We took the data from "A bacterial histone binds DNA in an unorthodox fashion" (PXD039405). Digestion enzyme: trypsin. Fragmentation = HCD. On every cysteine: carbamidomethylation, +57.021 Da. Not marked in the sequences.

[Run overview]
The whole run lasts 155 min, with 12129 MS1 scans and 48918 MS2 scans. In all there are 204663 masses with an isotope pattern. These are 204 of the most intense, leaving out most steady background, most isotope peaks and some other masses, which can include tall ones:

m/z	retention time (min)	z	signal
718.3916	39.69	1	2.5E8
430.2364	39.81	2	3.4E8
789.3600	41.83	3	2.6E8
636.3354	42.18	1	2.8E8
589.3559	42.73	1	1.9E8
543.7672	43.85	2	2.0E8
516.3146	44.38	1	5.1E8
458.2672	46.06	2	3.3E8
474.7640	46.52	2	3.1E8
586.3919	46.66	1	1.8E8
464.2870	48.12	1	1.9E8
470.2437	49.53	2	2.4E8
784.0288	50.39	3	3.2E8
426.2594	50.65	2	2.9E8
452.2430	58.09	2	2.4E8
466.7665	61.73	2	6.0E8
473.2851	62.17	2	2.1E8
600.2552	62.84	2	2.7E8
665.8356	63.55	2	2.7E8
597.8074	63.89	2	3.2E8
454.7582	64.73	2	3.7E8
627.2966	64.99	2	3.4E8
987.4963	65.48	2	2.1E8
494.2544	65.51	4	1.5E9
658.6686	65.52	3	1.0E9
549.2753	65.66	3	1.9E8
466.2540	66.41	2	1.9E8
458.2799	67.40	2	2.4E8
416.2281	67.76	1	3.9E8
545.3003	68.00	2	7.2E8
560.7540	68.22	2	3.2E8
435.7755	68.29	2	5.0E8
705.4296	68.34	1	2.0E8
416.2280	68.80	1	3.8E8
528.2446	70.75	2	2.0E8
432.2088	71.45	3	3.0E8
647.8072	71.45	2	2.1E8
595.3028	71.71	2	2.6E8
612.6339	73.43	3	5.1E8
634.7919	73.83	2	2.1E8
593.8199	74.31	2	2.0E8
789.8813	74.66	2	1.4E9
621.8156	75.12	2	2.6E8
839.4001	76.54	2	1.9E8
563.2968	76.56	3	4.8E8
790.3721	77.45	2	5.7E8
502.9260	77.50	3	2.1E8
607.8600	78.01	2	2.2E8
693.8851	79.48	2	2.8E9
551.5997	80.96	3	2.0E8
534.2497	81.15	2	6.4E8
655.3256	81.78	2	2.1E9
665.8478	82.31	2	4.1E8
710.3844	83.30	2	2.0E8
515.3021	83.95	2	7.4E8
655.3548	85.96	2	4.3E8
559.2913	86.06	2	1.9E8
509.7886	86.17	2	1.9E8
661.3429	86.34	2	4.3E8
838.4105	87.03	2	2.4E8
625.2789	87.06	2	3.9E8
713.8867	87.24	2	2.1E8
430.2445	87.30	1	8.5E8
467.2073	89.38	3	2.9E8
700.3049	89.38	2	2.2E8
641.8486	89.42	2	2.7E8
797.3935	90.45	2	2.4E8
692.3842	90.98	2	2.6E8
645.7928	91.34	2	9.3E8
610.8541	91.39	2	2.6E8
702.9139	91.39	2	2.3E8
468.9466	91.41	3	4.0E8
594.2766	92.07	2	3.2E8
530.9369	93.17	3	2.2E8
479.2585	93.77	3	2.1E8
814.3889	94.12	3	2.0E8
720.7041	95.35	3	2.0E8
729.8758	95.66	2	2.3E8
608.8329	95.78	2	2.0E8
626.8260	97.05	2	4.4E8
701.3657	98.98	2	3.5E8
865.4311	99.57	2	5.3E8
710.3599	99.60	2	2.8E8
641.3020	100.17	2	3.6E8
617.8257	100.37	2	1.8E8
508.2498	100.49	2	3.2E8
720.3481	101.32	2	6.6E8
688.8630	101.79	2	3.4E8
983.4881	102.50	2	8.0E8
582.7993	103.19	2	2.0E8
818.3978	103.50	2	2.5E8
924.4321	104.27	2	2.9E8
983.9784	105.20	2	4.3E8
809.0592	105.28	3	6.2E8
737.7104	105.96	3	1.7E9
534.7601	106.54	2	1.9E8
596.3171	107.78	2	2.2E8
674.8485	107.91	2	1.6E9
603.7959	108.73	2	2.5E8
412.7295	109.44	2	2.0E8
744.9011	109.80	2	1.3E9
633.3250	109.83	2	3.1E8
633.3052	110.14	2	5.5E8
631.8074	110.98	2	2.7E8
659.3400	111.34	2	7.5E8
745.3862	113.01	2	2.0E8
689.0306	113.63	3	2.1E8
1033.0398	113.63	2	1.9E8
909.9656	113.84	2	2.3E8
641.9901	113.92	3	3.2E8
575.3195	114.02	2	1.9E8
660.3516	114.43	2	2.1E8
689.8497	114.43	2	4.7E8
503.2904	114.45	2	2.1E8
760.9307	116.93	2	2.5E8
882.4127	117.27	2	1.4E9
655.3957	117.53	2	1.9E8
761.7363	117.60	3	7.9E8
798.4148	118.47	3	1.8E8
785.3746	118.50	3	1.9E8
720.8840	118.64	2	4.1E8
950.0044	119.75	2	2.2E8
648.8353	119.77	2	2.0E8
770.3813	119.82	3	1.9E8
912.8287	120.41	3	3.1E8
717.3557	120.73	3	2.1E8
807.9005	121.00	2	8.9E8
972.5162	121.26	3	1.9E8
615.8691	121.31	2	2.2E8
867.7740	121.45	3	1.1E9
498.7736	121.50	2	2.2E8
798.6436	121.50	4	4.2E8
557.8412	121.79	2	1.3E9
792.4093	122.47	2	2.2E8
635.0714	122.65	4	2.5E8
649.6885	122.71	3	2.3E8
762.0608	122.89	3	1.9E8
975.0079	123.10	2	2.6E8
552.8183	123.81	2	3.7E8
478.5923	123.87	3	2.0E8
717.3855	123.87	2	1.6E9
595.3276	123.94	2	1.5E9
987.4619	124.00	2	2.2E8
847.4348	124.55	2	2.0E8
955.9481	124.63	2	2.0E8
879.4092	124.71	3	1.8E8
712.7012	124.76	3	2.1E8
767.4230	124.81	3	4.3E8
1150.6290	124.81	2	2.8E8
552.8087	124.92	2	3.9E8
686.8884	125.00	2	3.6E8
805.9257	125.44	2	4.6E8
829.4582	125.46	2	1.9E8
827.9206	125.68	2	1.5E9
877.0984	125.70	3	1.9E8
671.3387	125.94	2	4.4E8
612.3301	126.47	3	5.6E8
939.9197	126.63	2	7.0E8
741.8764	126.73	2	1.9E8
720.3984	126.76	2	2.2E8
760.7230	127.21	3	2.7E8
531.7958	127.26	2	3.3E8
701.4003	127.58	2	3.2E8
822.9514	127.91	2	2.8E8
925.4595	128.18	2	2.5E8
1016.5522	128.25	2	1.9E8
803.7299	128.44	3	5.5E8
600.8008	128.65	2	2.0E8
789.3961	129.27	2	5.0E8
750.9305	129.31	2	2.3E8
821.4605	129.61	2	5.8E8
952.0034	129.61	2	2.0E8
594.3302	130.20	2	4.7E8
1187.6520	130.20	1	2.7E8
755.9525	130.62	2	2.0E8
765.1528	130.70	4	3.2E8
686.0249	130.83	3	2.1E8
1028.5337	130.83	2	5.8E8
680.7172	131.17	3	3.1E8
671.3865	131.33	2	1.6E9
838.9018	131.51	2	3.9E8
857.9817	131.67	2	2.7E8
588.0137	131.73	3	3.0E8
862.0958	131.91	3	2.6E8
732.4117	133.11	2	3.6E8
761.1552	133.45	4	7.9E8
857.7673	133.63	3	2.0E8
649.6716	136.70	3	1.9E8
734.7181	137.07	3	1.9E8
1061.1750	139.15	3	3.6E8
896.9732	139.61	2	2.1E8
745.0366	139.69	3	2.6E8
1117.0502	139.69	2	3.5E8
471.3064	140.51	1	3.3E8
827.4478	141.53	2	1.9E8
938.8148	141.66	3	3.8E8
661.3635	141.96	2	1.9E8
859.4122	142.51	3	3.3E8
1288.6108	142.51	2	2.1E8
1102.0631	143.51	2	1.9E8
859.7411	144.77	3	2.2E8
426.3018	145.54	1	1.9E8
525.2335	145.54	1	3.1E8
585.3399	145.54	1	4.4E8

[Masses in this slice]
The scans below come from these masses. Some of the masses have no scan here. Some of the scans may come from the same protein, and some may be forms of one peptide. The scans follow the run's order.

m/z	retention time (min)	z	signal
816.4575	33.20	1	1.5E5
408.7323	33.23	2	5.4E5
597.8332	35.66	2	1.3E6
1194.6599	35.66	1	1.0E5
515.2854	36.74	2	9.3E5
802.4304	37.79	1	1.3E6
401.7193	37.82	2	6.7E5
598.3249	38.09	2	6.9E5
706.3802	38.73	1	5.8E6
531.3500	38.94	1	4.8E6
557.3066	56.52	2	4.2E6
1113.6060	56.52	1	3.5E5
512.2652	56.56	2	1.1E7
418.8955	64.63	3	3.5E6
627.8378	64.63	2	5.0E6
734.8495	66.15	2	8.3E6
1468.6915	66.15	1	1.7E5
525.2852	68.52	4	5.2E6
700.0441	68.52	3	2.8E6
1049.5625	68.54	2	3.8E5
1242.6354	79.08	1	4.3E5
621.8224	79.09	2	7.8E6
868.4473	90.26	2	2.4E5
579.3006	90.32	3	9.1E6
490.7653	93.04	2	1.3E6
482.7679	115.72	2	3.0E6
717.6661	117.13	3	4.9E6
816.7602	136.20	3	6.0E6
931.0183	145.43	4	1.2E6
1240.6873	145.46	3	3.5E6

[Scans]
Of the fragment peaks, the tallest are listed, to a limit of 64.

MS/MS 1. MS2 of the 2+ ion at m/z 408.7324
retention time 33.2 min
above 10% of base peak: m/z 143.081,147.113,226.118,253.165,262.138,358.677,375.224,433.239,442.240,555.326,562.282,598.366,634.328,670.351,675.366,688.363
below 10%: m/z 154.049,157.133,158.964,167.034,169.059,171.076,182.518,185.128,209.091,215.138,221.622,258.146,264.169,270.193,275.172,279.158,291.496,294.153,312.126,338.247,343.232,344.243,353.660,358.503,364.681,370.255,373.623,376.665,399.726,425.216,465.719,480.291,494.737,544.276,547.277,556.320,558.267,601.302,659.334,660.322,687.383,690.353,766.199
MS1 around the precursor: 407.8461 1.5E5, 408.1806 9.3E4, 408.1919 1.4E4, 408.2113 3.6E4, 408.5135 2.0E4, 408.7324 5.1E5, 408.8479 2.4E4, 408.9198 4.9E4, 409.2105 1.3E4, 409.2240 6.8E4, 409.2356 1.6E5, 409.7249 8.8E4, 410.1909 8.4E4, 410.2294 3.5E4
Suggested sequence: LRGDLDK [probable]
Protein: TIGR03545 family protein (Bd2946, Q6MJ40)
Peak labels: 670.351 = b_6, 442.240 = b_4, 147.113 = y_1, 555.326 = b_5, 262.138 = y_2, 375.224 = y_3, 253.165 = b_2-17, 425.216 = b_4-17, 547.277 = y_5, 270.193 = b_2, 399.726 = precursor-18^2, 221.622 = b_4^2

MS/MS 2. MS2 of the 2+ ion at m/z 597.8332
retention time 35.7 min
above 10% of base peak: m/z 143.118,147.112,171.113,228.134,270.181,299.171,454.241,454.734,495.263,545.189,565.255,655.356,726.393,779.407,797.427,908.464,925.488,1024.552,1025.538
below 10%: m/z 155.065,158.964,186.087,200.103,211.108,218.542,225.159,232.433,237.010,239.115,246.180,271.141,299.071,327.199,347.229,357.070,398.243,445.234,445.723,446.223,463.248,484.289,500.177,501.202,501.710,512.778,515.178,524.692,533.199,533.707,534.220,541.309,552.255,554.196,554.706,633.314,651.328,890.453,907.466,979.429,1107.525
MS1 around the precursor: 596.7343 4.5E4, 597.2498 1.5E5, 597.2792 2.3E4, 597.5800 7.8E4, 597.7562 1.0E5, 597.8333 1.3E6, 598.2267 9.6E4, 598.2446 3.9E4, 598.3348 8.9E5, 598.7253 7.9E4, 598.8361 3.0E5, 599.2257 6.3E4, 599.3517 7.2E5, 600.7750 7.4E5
Suggested sequence: AVVQAANGHTVK [secure]
Protein: Deoxyribose-phosphate aldolase (deoC, Q6MGR8)
Peak labels: 797.427 = y_8, 171.113 = b_2, 143.118 = a_2, 908.464 = y_9-17, 228.134 = internal VQ, 726.393 = y_7, 925.488 = y_9, 1024.552 = y_10, 454.734 = y_9-17^2, 655.356 = y_6, 270.181 = b_3, 779.407 = y_8-18, 454.241 = y_9-18^2, 299.171 = internal VQA, 147.112 = y_1, 907.466 = y_9-18, 463.248 = y_9^2, 541.309 = y_5, 246.180 = y_2, 512.778 = y_10^2, 484.289 = y_4, 347.229 = y_3, 200.103 = internal QA, 398.243 = b_4, 239.115 = internal HT, 271.141 = internal QAA, 186.087 = internal AN

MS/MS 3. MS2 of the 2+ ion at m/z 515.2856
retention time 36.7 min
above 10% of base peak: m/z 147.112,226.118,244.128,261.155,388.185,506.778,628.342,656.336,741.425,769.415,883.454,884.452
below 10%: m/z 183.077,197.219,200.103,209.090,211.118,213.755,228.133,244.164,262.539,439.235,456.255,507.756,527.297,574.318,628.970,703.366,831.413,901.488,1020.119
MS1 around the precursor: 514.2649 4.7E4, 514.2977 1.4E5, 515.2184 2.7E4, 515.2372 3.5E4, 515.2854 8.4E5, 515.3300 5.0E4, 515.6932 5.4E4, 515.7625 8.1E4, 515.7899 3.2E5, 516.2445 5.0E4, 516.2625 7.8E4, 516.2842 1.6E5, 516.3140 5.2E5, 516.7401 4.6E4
Suggested sequence: ARVEAEINK [secure]
Protein: TIGR03545 family protein (Bd2946, Q6MJ40)
Peak labels: 656.336 = b_6, 769.415 = b_7, 884.452 = b_8+i, 261.155 = y_2, 883.454 = b_8, 147.112 = y_1, 628.342 = a_6, 741.425 = a_7, 506.778 = precursor-17^2, 244.128 = y_2-17, 527.297 = b_5, 456.255 = b_4, 211.118 = b_2-17, 703.366 = y_6, 439.235 = b_4-17, 574.318 = y_5, 228.133 = internal IN

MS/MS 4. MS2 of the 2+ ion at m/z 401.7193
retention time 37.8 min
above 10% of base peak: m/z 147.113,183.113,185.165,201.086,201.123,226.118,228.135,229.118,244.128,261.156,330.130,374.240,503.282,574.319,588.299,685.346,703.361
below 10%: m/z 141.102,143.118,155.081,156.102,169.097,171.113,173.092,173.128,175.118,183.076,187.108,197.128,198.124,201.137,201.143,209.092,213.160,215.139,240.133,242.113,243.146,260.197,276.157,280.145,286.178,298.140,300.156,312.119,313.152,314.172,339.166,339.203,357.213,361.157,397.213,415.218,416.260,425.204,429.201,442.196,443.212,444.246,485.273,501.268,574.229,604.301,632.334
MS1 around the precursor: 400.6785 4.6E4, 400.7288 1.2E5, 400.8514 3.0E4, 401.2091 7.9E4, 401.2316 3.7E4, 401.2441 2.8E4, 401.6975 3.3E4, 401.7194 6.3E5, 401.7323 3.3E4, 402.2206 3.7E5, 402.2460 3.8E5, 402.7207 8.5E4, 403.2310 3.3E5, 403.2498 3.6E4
Compared with scan 3, this peptide measures about 227.13 Da lighter. Recurring here: scan 3's y_1, y_2, y_5 and y_6. Shifted by that mass: that scan's b_4 to 229.118 (b_2 here), b_6 to 429.201 (b_4 here).
Suggested sequence: VEAEINK [secure]
Protein: TIGR03545 family protein (Bd2946, Q6MJ40)
Peak labels: 201.123 = a_2, 574.319 = y_5, 261.156 = y_2, 703.361 = y_6, 374.240 = y_3, 229.118 = b_2, 201.086 = internal EA, 330.130 = internal EAE, 147.113 = y_1, 244.128 = y_2-17, 503.282 = y_4, 685.346 = y_6-18, 228.135 = internal IN, 312.119 = internal EAE-18, 314.172 = internal AEI, 173.092 = internal EA-28, 183.076 = internal EA-18, 357.213 = y_3-17, 429.201 = b_4, 485.273 = y_4-18, 300.156 = b_3, 243.146 = y_2-18, 443.212 = internal EAEI

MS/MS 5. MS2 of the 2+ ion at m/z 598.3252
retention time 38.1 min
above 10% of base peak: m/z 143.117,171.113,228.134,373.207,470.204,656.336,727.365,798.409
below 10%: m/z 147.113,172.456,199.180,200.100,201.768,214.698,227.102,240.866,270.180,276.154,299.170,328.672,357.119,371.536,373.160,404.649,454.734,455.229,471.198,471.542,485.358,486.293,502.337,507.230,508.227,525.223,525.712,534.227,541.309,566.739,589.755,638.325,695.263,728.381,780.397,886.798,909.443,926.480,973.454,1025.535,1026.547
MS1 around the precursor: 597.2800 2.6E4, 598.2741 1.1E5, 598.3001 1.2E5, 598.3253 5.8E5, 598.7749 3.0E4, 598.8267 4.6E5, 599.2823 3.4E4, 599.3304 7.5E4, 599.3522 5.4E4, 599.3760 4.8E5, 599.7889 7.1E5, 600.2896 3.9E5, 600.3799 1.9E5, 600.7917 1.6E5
Relative to scan 2, the neutral mass is about 0.98 Da heavier. Recurring here: that scan's b_2, b_3, y_1 and y_5. Shifted by that mass: scan 2's y_6 to 656.336, y_8 to 798.409, y_10 to 1025.535.
Suggested sequence: AVVQAAN(+0.98)GHTVK [secure]
Protein: Deoxyribose-phosphate aldolase (deoC, Q6MGR8)
Peak labels: 798.409 = y_8, 171.113 = b_2, 143.117 = a_2, 656.336 = y_6, 909.443 = y_9-17, 541.309 = y_5, 455.229 = y_9-17^2, 147.113 = y_1, 1026.547 = y_10+i, 1025.535 = y_10, 454.734 = y_9-18^2, 780.397 = y_8-18, 299.170 = internal VQA, 328.672 = y_6^2, 270.180 = b_3

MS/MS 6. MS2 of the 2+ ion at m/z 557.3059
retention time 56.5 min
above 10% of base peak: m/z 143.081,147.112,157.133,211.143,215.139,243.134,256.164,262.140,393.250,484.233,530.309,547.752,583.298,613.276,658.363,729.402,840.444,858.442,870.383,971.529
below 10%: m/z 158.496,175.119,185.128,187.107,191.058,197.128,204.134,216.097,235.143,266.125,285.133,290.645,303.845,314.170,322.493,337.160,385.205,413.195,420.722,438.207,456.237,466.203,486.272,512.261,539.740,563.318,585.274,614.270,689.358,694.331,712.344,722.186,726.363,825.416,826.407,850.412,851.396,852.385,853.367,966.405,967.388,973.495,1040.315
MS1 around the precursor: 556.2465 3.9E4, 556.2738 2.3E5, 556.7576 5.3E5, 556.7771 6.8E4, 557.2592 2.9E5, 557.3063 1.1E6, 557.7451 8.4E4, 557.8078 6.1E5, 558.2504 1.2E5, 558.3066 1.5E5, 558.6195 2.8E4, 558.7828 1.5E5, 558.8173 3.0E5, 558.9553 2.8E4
Suggested sequence: AALEAGAHFVK [secure]
Protein: Deoxyribose-phosphate aldolase (deoC, Q6MGR8)
Peak labels: 729.402 = y_7, 858.442 = y_8, 215.139 = internal LE-28, 658.363 = y_6, 256.164 = b_3, 147.112 = y_1, 243.134 = internal LE, 143.081 = b_2, 971.529 = y_9, 157.133 = internal AL-28, 530.309 = y_4, 393.250 = y_3, 420.722 = y_8-18^2, 266.125 = internal GAH, 385.205 = b_4, 314.170 = internal ALE, 337.160 = internal AGAH, 185.128 = internal AL, 456.237 = b_5, 850.412 = b_9-18, 486.272 = y_9^2, 285.133 = internal HF

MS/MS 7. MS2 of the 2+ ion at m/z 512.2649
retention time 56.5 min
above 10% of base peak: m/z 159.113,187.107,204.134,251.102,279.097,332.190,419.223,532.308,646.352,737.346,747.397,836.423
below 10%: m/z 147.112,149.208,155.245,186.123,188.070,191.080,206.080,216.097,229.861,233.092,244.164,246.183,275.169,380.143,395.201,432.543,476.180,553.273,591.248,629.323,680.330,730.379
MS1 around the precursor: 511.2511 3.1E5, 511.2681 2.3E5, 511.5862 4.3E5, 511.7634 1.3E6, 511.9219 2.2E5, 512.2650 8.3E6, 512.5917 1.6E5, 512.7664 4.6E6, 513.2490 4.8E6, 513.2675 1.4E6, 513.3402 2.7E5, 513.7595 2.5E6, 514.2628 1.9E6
Suggested sequence: SVVGSSMEVK with an M+1 precursor [secure]
Protein: Deoxyribose-phosphate aldolase (deoC, Q6MGR8)
Peak labels: 159.113 = a_2, 737.346 = y_7, 836.423 = y_8, 187.107 = b_2, 246.183 = y_2, 680.330 = y_6, 147.112 = y_1

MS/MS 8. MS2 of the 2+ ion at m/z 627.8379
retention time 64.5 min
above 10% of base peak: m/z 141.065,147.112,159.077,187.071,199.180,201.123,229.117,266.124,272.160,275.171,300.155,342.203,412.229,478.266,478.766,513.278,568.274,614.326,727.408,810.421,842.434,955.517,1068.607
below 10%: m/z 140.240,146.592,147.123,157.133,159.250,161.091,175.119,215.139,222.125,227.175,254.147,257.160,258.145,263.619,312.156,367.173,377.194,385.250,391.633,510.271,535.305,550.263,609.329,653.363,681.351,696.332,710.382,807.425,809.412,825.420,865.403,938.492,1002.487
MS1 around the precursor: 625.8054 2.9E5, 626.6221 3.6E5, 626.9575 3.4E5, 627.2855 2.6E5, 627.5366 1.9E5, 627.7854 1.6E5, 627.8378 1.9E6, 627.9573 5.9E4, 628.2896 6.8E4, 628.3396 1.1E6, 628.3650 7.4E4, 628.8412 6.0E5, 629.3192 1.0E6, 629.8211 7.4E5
Suggested sequence: GEILDITTHQK [secure]
Protein: TIGR03545 family protein (Bd2946, Q6MJ40)
Peak labels: 842.434 = y_7, 955.517 = y_8, 187.071 = b_2, 300.155 = b_3, 614.326 = y_5, 727.408 = y_6, 412.229 = y_3, 513.278 = y_4, 159.077 = a_2, 272.160 = a_3, 1068.607 = y_9, 342.203 = internal ILD, 266.124 = internal HQ, 147.112 = y_1, 478.766 = y_8^2+i, 199.180 = internal IL-28, 275.171 = y_2, 201.123 = internal LD-28, 478.266 = y_8^2, 229.117 = internal LD, 258.145 = y_2-17, 257.160 = y_2-18, 227.175 = internal IL, 710.382 = y_6-17, 938.492 = y_8-17, 215.139 = internal IT, 367.173 = internal THQ

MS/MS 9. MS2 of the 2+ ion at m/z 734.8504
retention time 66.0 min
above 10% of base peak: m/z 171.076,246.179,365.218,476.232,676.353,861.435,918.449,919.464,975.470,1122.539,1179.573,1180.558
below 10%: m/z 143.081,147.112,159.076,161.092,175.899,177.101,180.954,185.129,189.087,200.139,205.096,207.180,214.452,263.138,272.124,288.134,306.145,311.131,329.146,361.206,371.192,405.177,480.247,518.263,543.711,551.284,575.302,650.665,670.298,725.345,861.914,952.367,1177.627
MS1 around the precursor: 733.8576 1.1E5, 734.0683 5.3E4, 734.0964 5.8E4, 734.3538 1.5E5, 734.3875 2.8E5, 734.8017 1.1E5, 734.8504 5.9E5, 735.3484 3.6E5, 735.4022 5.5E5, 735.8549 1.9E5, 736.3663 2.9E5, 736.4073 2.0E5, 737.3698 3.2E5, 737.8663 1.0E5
Suggested sequence: TSTGFGGGGATVDDVK [secure]
Protein: Deoxyribose-phosphate aldolase (deoC, Q6MGR8)
Peak labels: 975.470 = y_11, 918.449 = y_10, 476.232 = y_4, 861.435 = y_9, 1179.573 = y_13, 676.353 = y_6, 1122.539 = y_12, 171.076 = b_2-18, 246.179 = y_2, 329.146 = b_4-18, 361.206 = y_3, 575.302 = y_5, 272.124 = b_3-18, 189.087 = b_2, 147.112 = y_1, 288.134 = internal TGF-18, 177.101 = internal GF-28, 161.092 = a_2, 159.076 = internal TG, 306.145 = internal TGF, 205.096 = internal GF

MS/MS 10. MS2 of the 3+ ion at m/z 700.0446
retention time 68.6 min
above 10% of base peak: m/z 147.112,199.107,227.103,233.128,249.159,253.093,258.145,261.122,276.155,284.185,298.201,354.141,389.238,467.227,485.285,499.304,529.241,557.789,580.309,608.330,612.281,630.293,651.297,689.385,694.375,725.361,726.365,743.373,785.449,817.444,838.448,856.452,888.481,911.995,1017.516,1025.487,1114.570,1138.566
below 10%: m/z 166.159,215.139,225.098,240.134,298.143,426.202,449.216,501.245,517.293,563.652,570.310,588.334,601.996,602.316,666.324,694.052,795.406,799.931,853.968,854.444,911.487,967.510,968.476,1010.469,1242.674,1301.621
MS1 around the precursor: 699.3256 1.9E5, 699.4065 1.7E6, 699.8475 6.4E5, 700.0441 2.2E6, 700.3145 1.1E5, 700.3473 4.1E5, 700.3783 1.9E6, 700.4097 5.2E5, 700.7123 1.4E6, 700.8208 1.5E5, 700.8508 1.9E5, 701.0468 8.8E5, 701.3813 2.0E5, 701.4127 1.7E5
Suggested sequence: YIDHTLLKPEAQTAQIEK [secure]
Protein: Deoxyribose-phosphate aldolase (deoC, Q6MGR8)
Peak labels: 1114.570 = y_10, 249.159 = a_2, 856.452 = b_7, 557.789 = y_10^2, 888.481 = y_8, 743.373 = b_6, 227.103 = internal PE, 253.093 = internal DH, 630.293 = b_5, 147.112 = y_1, 258.145 = y_2-18, 689.385 = y_6, 838.448 = b_7-18, 467.227 = internal IDHT, 725.361 = b_6-18, 911.995 = b_16^2, 389.238 = y_3, 276.155 = y_2, 817.444 = y_7, 529.241 = b_4, 612.281 = b_5-18, 785.449 = y_14^2, 199.107 = internal PE-28, 694.375 = precursor-17^3, 1017.516 = y_9, 354.141 = internal DHT, 517.293 = y_4, 501.245 = a_4, 225.098 = internal DH-28, 911.487 = y_16^2, 215.139 = internal TL, 588.334 = y_5, 853.968 = y_15^2, 967.510 = b_8-17, 694.052 = precursor-18^3, 1242.674 = y_11

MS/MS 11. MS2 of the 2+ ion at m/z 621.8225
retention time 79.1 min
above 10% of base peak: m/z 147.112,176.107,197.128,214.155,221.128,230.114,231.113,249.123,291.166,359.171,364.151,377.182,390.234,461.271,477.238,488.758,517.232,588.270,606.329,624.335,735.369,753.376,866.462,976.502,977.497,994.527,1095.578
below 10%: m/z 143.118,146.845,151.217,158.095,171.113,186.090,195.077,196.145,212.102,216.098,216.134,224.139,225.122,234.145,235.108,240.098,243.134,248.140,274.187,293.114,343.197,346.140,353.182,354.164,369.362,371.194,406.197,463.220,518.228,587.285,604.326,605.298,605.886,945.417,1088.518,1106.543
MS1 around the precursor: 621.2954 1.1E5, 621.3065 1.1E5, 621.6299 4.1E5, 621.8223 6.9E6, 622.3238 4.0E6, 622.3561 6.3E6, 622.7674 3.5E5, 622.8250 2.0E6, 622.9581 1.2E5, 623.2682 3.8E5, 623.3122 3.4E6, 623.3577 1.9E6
Suggested sequence: FTQIEYAVGSK [secure]
Protein: TIGR03545 family protein (Bd2946, Q6MJ40)
Peak labels: 753.376 = y_7, 866.462 = y_8, 291.166 = y_3, 221.128 = a_2, 624.335 = y_6, 390.234 = y_4, 359.171 = b_3-18, 461.271 = y_5, 488.758 = y_9-18^2, 231.113 = b_2-18, 977.497 = y_9-17, 994.527 = y_9, 249.123 = b_2, 377.182 = b_3, 230.114 = internal TQ, 735.369 = y_7-18, 147.112 = y_1, 364.151 = internal EYA, 976.502 = y_9-18, 477.238 = internal IEYA, 1095.578 = y_10, 606.329 = y_6-18, 234.145 = y_2, 406.197 = internal IEY, 243.134 = internal IE, 371.194 = internal QIE, 463.220 = internal EYAV, 235.108 = internal YA, 343.197 = internal TQI, 216.134 = y_2-18, 212.102 = internal TQ-18, 346.140 = internal EYA-18, 293.114 = internal EY, 143.118 = internal AV-28, 171.113 = internal AV, 225.122 = internal IE-18, 353.182 = internal QIE-18

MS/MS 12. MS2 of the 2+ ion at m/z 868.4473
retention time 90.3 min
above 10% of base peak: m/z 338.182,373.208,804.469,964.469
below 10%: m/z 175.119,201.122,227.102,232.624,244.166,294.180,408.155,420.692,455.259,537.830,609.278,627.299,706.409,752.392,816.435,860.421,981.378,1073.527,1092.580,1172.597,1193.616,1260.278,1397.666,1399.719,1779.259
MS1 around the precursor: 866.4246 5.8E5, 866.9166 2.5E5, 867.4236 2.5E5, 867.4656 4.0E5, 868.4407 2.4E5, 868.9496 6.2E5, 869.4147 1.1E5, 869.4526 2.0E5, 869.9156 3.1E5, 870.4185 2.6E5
Suggested sequence: LSLDNTKPDSIVDYR [secure]
Protein: TIGR03545 family protein (Bd2946, Q6MJ40)
Peak labels: 964.469 = y_8, 338.182 = y_2, 752.392 = y_6, 1092.580 = y_9, 175.119 = y_1, 201.122 = b_2, 1193.616 = y_10, 627.299 = b_6-17

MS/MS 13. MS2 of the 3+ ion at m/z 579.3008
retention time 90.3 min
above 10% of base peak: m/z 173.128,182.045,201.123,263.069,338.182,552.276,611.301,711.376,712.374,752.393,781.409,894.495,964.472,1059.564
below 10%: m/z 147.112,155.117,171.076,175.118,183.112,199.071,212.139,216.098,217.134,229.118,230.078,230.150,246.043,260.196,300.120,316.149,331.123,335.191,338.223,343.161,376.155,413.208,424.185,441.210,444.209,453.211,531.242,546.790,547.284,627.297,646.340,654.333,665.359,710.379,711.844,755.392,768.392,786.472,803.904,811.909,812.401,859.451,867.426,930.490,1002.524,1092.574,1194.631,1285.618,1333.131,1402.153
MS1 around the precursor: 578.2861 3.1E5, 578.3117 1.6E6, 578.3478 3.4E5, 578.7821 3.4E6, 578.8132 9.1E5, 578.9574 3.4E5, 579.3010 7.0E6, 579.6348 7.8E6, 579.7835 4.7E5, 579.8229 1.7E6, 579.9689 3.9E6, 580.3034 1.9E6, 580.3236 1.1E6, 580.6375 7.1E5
Same neutral mass as scan 12, in a different charge state and at about the same time. The peaks in common include scan 12's b_2, y_1, y_2, y_6, y_8 and y_9.
Suggested sequence: LSLDNTKPDSIVDYR [secure]
Protein: TIGR03545 family protein (Bd2946, Q6MJ40)
Peak labels: 964.472 = y_8, 338.182 = y_2, 201.123 = b_2, 173.128 = a_2, 752.393 = y_6, 552.276 = y_4, 711.844 = y_12^2, 546.790 = y_9^2, 811.909 = y_14^2, 1092.574 = y_9, 768.392 = y_13^2, 175.118 = y_1, 229.118 = internal LD, 867.426 = y_7, 230.150 = internal TK, 453.211 = y_3, 212.139 = internal TK-18, 183.112 = b_2-18, 331.123 = internal DNT, 654.333 = y_11^2, 230.078 = internal DN, 216.098 = internal NT, 316.149 = internal SLD, 627.297 = b_6-17, 444.209 = internal LDNT, 755.392 = b_7-17, 665.359 = y_5, 343.161 = internal LDN, 300.120 = internal PDS
Likely also present: DM(+15.99)IAVFETSK [z=2] - 147.112 = y_1, 263.069 = b_2, 335.191 = y_3, 376.155 = b_3, 611.301 = y_5, 781.409 = y_7, 894.495 = y_8

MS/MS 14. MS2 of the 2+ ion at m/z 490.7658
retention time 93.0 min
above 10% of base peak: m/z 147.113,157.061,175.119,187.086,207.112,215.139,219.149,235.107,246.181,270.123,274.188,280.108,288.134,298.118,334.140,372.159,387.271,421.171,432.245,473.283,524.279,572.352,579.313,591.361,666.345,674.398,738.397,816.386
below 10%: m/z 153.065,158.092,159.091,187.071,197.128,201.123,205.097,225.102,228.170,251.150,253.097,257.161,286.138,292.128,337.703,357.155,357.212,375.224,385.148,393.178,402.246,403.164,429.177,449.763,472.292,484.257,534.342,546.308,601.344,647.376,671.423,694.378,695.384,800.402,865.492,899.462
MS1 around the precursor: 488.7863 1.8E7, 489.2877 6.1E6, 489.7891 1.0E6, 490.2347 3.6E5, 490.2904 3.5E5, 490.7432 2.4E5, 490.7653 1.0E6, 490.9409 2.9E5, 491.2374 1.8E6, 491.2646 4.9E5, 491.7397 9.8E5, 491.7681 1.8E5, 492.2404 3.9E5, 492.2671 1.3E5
Suggested sequence: EIM(+15.99)GFLVR [secure]
Protein: TIGR03545 family protein (Bd2946, Q6MJ40)
Peak labels: 591.361 = y_5, 674.398 = y_6-64, 215.139 = a_2, 175.119 = y_1, 387.271 = y_3, 274.188 = y_2, 372.159 = b_3-18, 738.397 = y_6, 429.177 = b_4-18, 534.342 = y_4, 257.161 = y_2-17, 158.092 = y_1-17
Likely also present: EWSFGEVK [z=2] - 147.113 = y_1, 246.181 = y_2, 375.224 = y_3, 403.164 = b_3, 432.245 = y_4, 579.313 = y_5, 666.345 = y_6

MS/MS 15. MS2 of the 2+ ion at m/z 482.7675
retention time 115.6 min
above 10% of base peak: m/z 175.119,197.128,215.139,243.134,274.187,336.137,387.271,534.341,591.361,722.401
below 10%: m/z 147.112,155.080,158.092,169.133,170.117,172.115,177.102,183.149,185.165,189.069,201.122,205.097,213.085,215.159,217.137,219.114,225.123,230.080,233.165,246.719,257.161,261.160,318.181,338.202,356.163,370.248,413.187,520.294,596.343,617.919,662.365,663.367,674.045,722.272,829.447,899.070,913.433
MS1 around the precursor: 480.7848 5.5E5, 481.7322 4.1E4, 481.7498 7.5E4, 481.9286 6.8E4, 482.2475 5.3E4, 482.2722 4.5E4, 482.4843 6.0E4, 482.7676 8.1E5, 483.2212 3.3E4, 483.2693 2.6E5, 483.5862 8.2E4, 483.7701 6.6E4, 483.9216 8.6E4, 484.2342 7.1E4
Compared with scan 14, this peptide measures about 16.00 Da lighter. Recurring here: that scan's y_1, y_2, y_3, y_4 and y_5. Moved by the same mass: that scan's y_6 to 722.401.
Suggested sequence: EIMGFLVR [secure]
Protein: TIGR03545 family protein (Bd2946, Q6MJ40)
Peak labels: 591.361 = y_5, 722.401 = y_6, 215.139 = a_2, 175.119 = y_1, 387.271 = y_3, 534.341 = y_4, 243.134 = b_2, 274.187 = y_2, 336.137 = internal MGF, 356.163 = b_3-18, 413.187 = b_4-18, 257.161 = y_2-17, 318.181 = internal GFL, 225.123 = b_2-18, 205.097 = internal GF, 370.248 = y_3-17, 261.160 = internal FL, 189.069 = internal MG, 158.092 = y_1-17, 177.102 = internal GF-28, 233.165 = internal FL-28

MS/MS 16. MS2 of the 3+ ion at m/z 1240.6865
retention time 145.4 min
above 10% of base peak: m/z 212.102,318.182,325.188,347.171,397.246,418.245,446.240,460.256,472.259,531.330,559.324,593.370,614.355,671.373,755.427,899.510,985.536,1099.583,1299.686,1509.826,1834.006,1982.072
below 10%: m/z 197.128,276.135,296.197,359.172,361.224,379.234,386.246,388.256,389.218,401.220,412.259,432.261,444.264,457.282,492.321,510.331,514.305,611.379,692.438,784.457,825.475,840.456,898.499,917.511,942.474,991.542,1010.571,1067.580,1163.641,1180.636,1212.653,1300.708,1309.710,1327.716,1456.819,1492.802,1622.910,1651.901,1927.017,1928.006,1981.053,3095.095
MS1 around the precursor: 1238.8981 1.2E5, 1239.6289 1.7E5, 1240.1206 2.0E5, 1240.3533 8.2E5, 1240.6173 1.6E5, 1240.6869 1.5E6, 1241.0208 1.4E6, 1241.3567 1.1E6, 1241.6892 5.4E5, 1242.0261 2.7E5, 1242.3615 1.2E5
Suggested sequence: AVFAGIPVVTLTVDGQGIFPNIPLSINSNLGPELQK with an M+1 precursor [probable]
Protein: TIGR03545 family protein (Bd2946, Q6MJ40)
Peak labels: 1509.826 = y_14, 559.324 = b_6, 446.240 = b_5, 1834.006 = y_17, 671.373 = y_6, 212.102 = internal PN, 531.330 = a_6, 1099.583 = y_10, 755.427 = y_14^2, 325.188 = internal PNI, 1299.686 = y_12, 614.355 = y_5, 397.246 = internal PVVT, 318.182 = b_3, 418.245 = a_5, 1982.072 = y_18+i, 985.536 = y_9, 472.259 = internal IFPN, 899.510 = y_8+i, 784.457 = y_7, 898.499 = y_8, 389.218 = b_4, 1067.580 = y_20-17^2, 1492.802 = y_14-17, 197.128 = internal PV, 1212.653 = y_11, 359.172 = internal FPN, 276.135 = internal FAG, 296.197 = internal PVV, 611.379 = internal PVVTLT, 1981.053 = y_18, 388.256 = y_3, 510.331 = internal PVVTL, 917.511 = y_17^2, 1622.910 = y_15, 361.224 = a_4

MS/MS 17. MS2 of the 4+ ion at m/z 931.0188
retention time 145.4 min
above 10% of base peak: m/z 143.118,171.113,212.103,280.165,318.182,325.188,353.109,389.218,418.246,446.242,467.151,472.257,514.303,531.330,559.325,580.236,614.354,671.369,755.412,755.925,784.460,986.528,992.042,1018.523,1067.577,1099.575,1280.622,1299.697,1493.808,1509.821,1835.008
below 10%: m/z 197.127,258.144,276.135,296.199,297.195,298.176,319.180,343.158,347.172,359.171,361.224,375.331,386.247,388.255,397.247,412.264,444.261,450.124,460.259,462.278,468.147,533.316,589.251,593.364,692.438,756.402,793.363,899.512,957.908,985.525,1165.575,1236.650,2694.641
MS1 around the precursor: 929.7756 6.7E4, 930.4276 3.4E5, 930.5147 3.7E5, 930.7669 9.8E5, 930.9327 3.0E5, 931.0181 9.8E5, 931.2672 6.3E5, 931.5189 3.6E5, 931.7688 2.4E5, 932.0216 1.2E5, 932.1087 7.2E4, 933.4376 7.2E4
Suggested sequence: AVFAGIPVVTLTVDGQGIFPNIPLSINSNLGPELQK with an M+2 precursor [probable]
Protein: TIGR03545 family protein (Bd2946, Q6MJ40)
Peak labels: 1509.821 = y_14, 671.369 = y_6, 212.103 = internal PN, 446.242 = b_5, 559.325 = b_6, 1099.575 = y_10, 325.188 = internal PNI, 318.182 = b_3, 1299.697 = y_12, 614.354 = y_5, 784.460 = y_7, 1067.577 = y_20-17^2, 472.257 = internal IFPN, 171.113 = b_2, 389.218 = b_4, 755.412 = y_14^2, 986.528 = y_9+i, 143.118 = a_2, 418.246 = a_5, 531.330 = a_6, 280.165 = internal PLS-18, 359.171 = internal FPN, 258.144 = y_2-17, 397.247 = internal PVVT, 985.525 = y_9, 388.255 = y_3, 361.224 = a_4, 296.199 = internal PVV, 298.176 = internal PLS, 276.135 = internal FAG, 197.127 = internal PV

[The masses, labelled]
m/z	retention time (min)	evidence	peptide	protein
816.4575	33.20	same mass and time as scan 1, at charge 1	LRGDLDK	TIGR03545 family protein (Q6MJ40)
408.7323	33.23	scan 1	LRGDLDK	TIGR03545 family protein (Q6MJ40)
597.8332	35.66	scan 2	AVVQAANGHTVK	deoC
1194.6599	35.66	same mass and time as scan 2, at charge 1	AVVQAANGHTVK	deoC
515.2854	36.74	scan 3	ARVEAEINK	TIGR03545 family protein (Q6MJ40)
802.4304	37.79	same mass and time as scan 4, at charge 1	VEAEINK	TIGR03545 family protein (Q6MJ40)
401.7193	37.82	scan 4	VEAEINK	TIGR03545 family protein (Q6MJ40)
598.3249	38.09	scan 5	AVVQAAN(+0.98)GHTVK	deoC
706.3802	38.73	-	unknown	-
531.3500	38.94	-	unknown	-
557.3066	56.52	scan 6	AALEAGAHFVK	deoC
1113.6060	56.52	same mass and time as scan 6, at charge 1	AALEAGAHFVK	deoC
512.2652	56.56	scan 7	SVVGSSMEVK with an M+1 precursor	deoC
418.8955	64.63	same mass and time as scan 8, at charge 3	GEILDITTHQK	TIGR03545 family protein (Q6MJ40)
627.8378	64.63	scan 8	GEILDITTHQK	TIGR03545 family protein (Q6MJ40)
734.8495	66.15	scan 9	TSTGFGGGGATVDDVK	deoC
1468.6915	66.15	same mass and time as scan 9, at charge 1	TSTGFGGGGATVDDVK	deoC
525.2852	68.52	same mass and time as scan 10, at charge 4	YIDHTLLKPEAQTAQIEK	deoC
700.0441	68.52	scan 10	YIDHTLLKPEAQTAQIEK	deoC
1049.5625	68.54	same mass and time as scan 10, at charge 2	YIDHTLLKPEAQTAQIEK	deoC
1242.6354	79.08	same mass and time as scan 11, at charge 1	FTQIEYAVGSK	TIGR03545 family protein (Q6MJ40)
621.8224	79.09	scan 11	FTQIEYAVGSK	TIGR03545 family protein (Q6MJ40)
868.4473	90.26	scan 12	LSLDNTKPDSIVDYR	TIGR03545 family protein (Q6MJ40)
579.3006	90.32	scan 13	LSLDNTKPDSIVDYR	TIGR03545 family protein (Q6MJ40)
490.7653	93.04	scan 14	EIM(+15.99)GFLVR	TIGR03545 family protein (Q6MJ40)
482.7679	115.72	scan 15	EIMGFLVR	TIGR03545 family protein (Q6MJ40)
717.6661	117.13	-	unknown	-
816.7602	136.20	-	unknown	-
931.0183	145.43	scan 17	AVFAGIPVVTLTVDGQGIFPNIPLSINSNLGPELQK with an M+2 precursor	TIGR03545 family protein (Q6MJ40)
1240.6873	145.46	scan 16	AVFAGIPVVTLTVDGQGIFPNIPLSINSNLGPELQK with an M+1 precursor	TIGR03545 family protein (Q6MJ40)

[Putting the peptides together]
- Scans 1, 3, 4, 8, 11, 12, 13, 14, 15, 16 and 17: 8 peptides of TIGR03545 family protein (Bd2946, Q6MJ40). These scans cover residues 399-409, 427-449, 499-509, 519-554 and 584-599 of its 651 residues.
- Scans 2, 5, 6, 7, 9 and 10: 5 peptides of Deoxyribose-phosphate aldolase (deoC, Q6MGR8). These scans cover residues 6-23, 111-122, 141-167 and 171-180 of its 220 residues.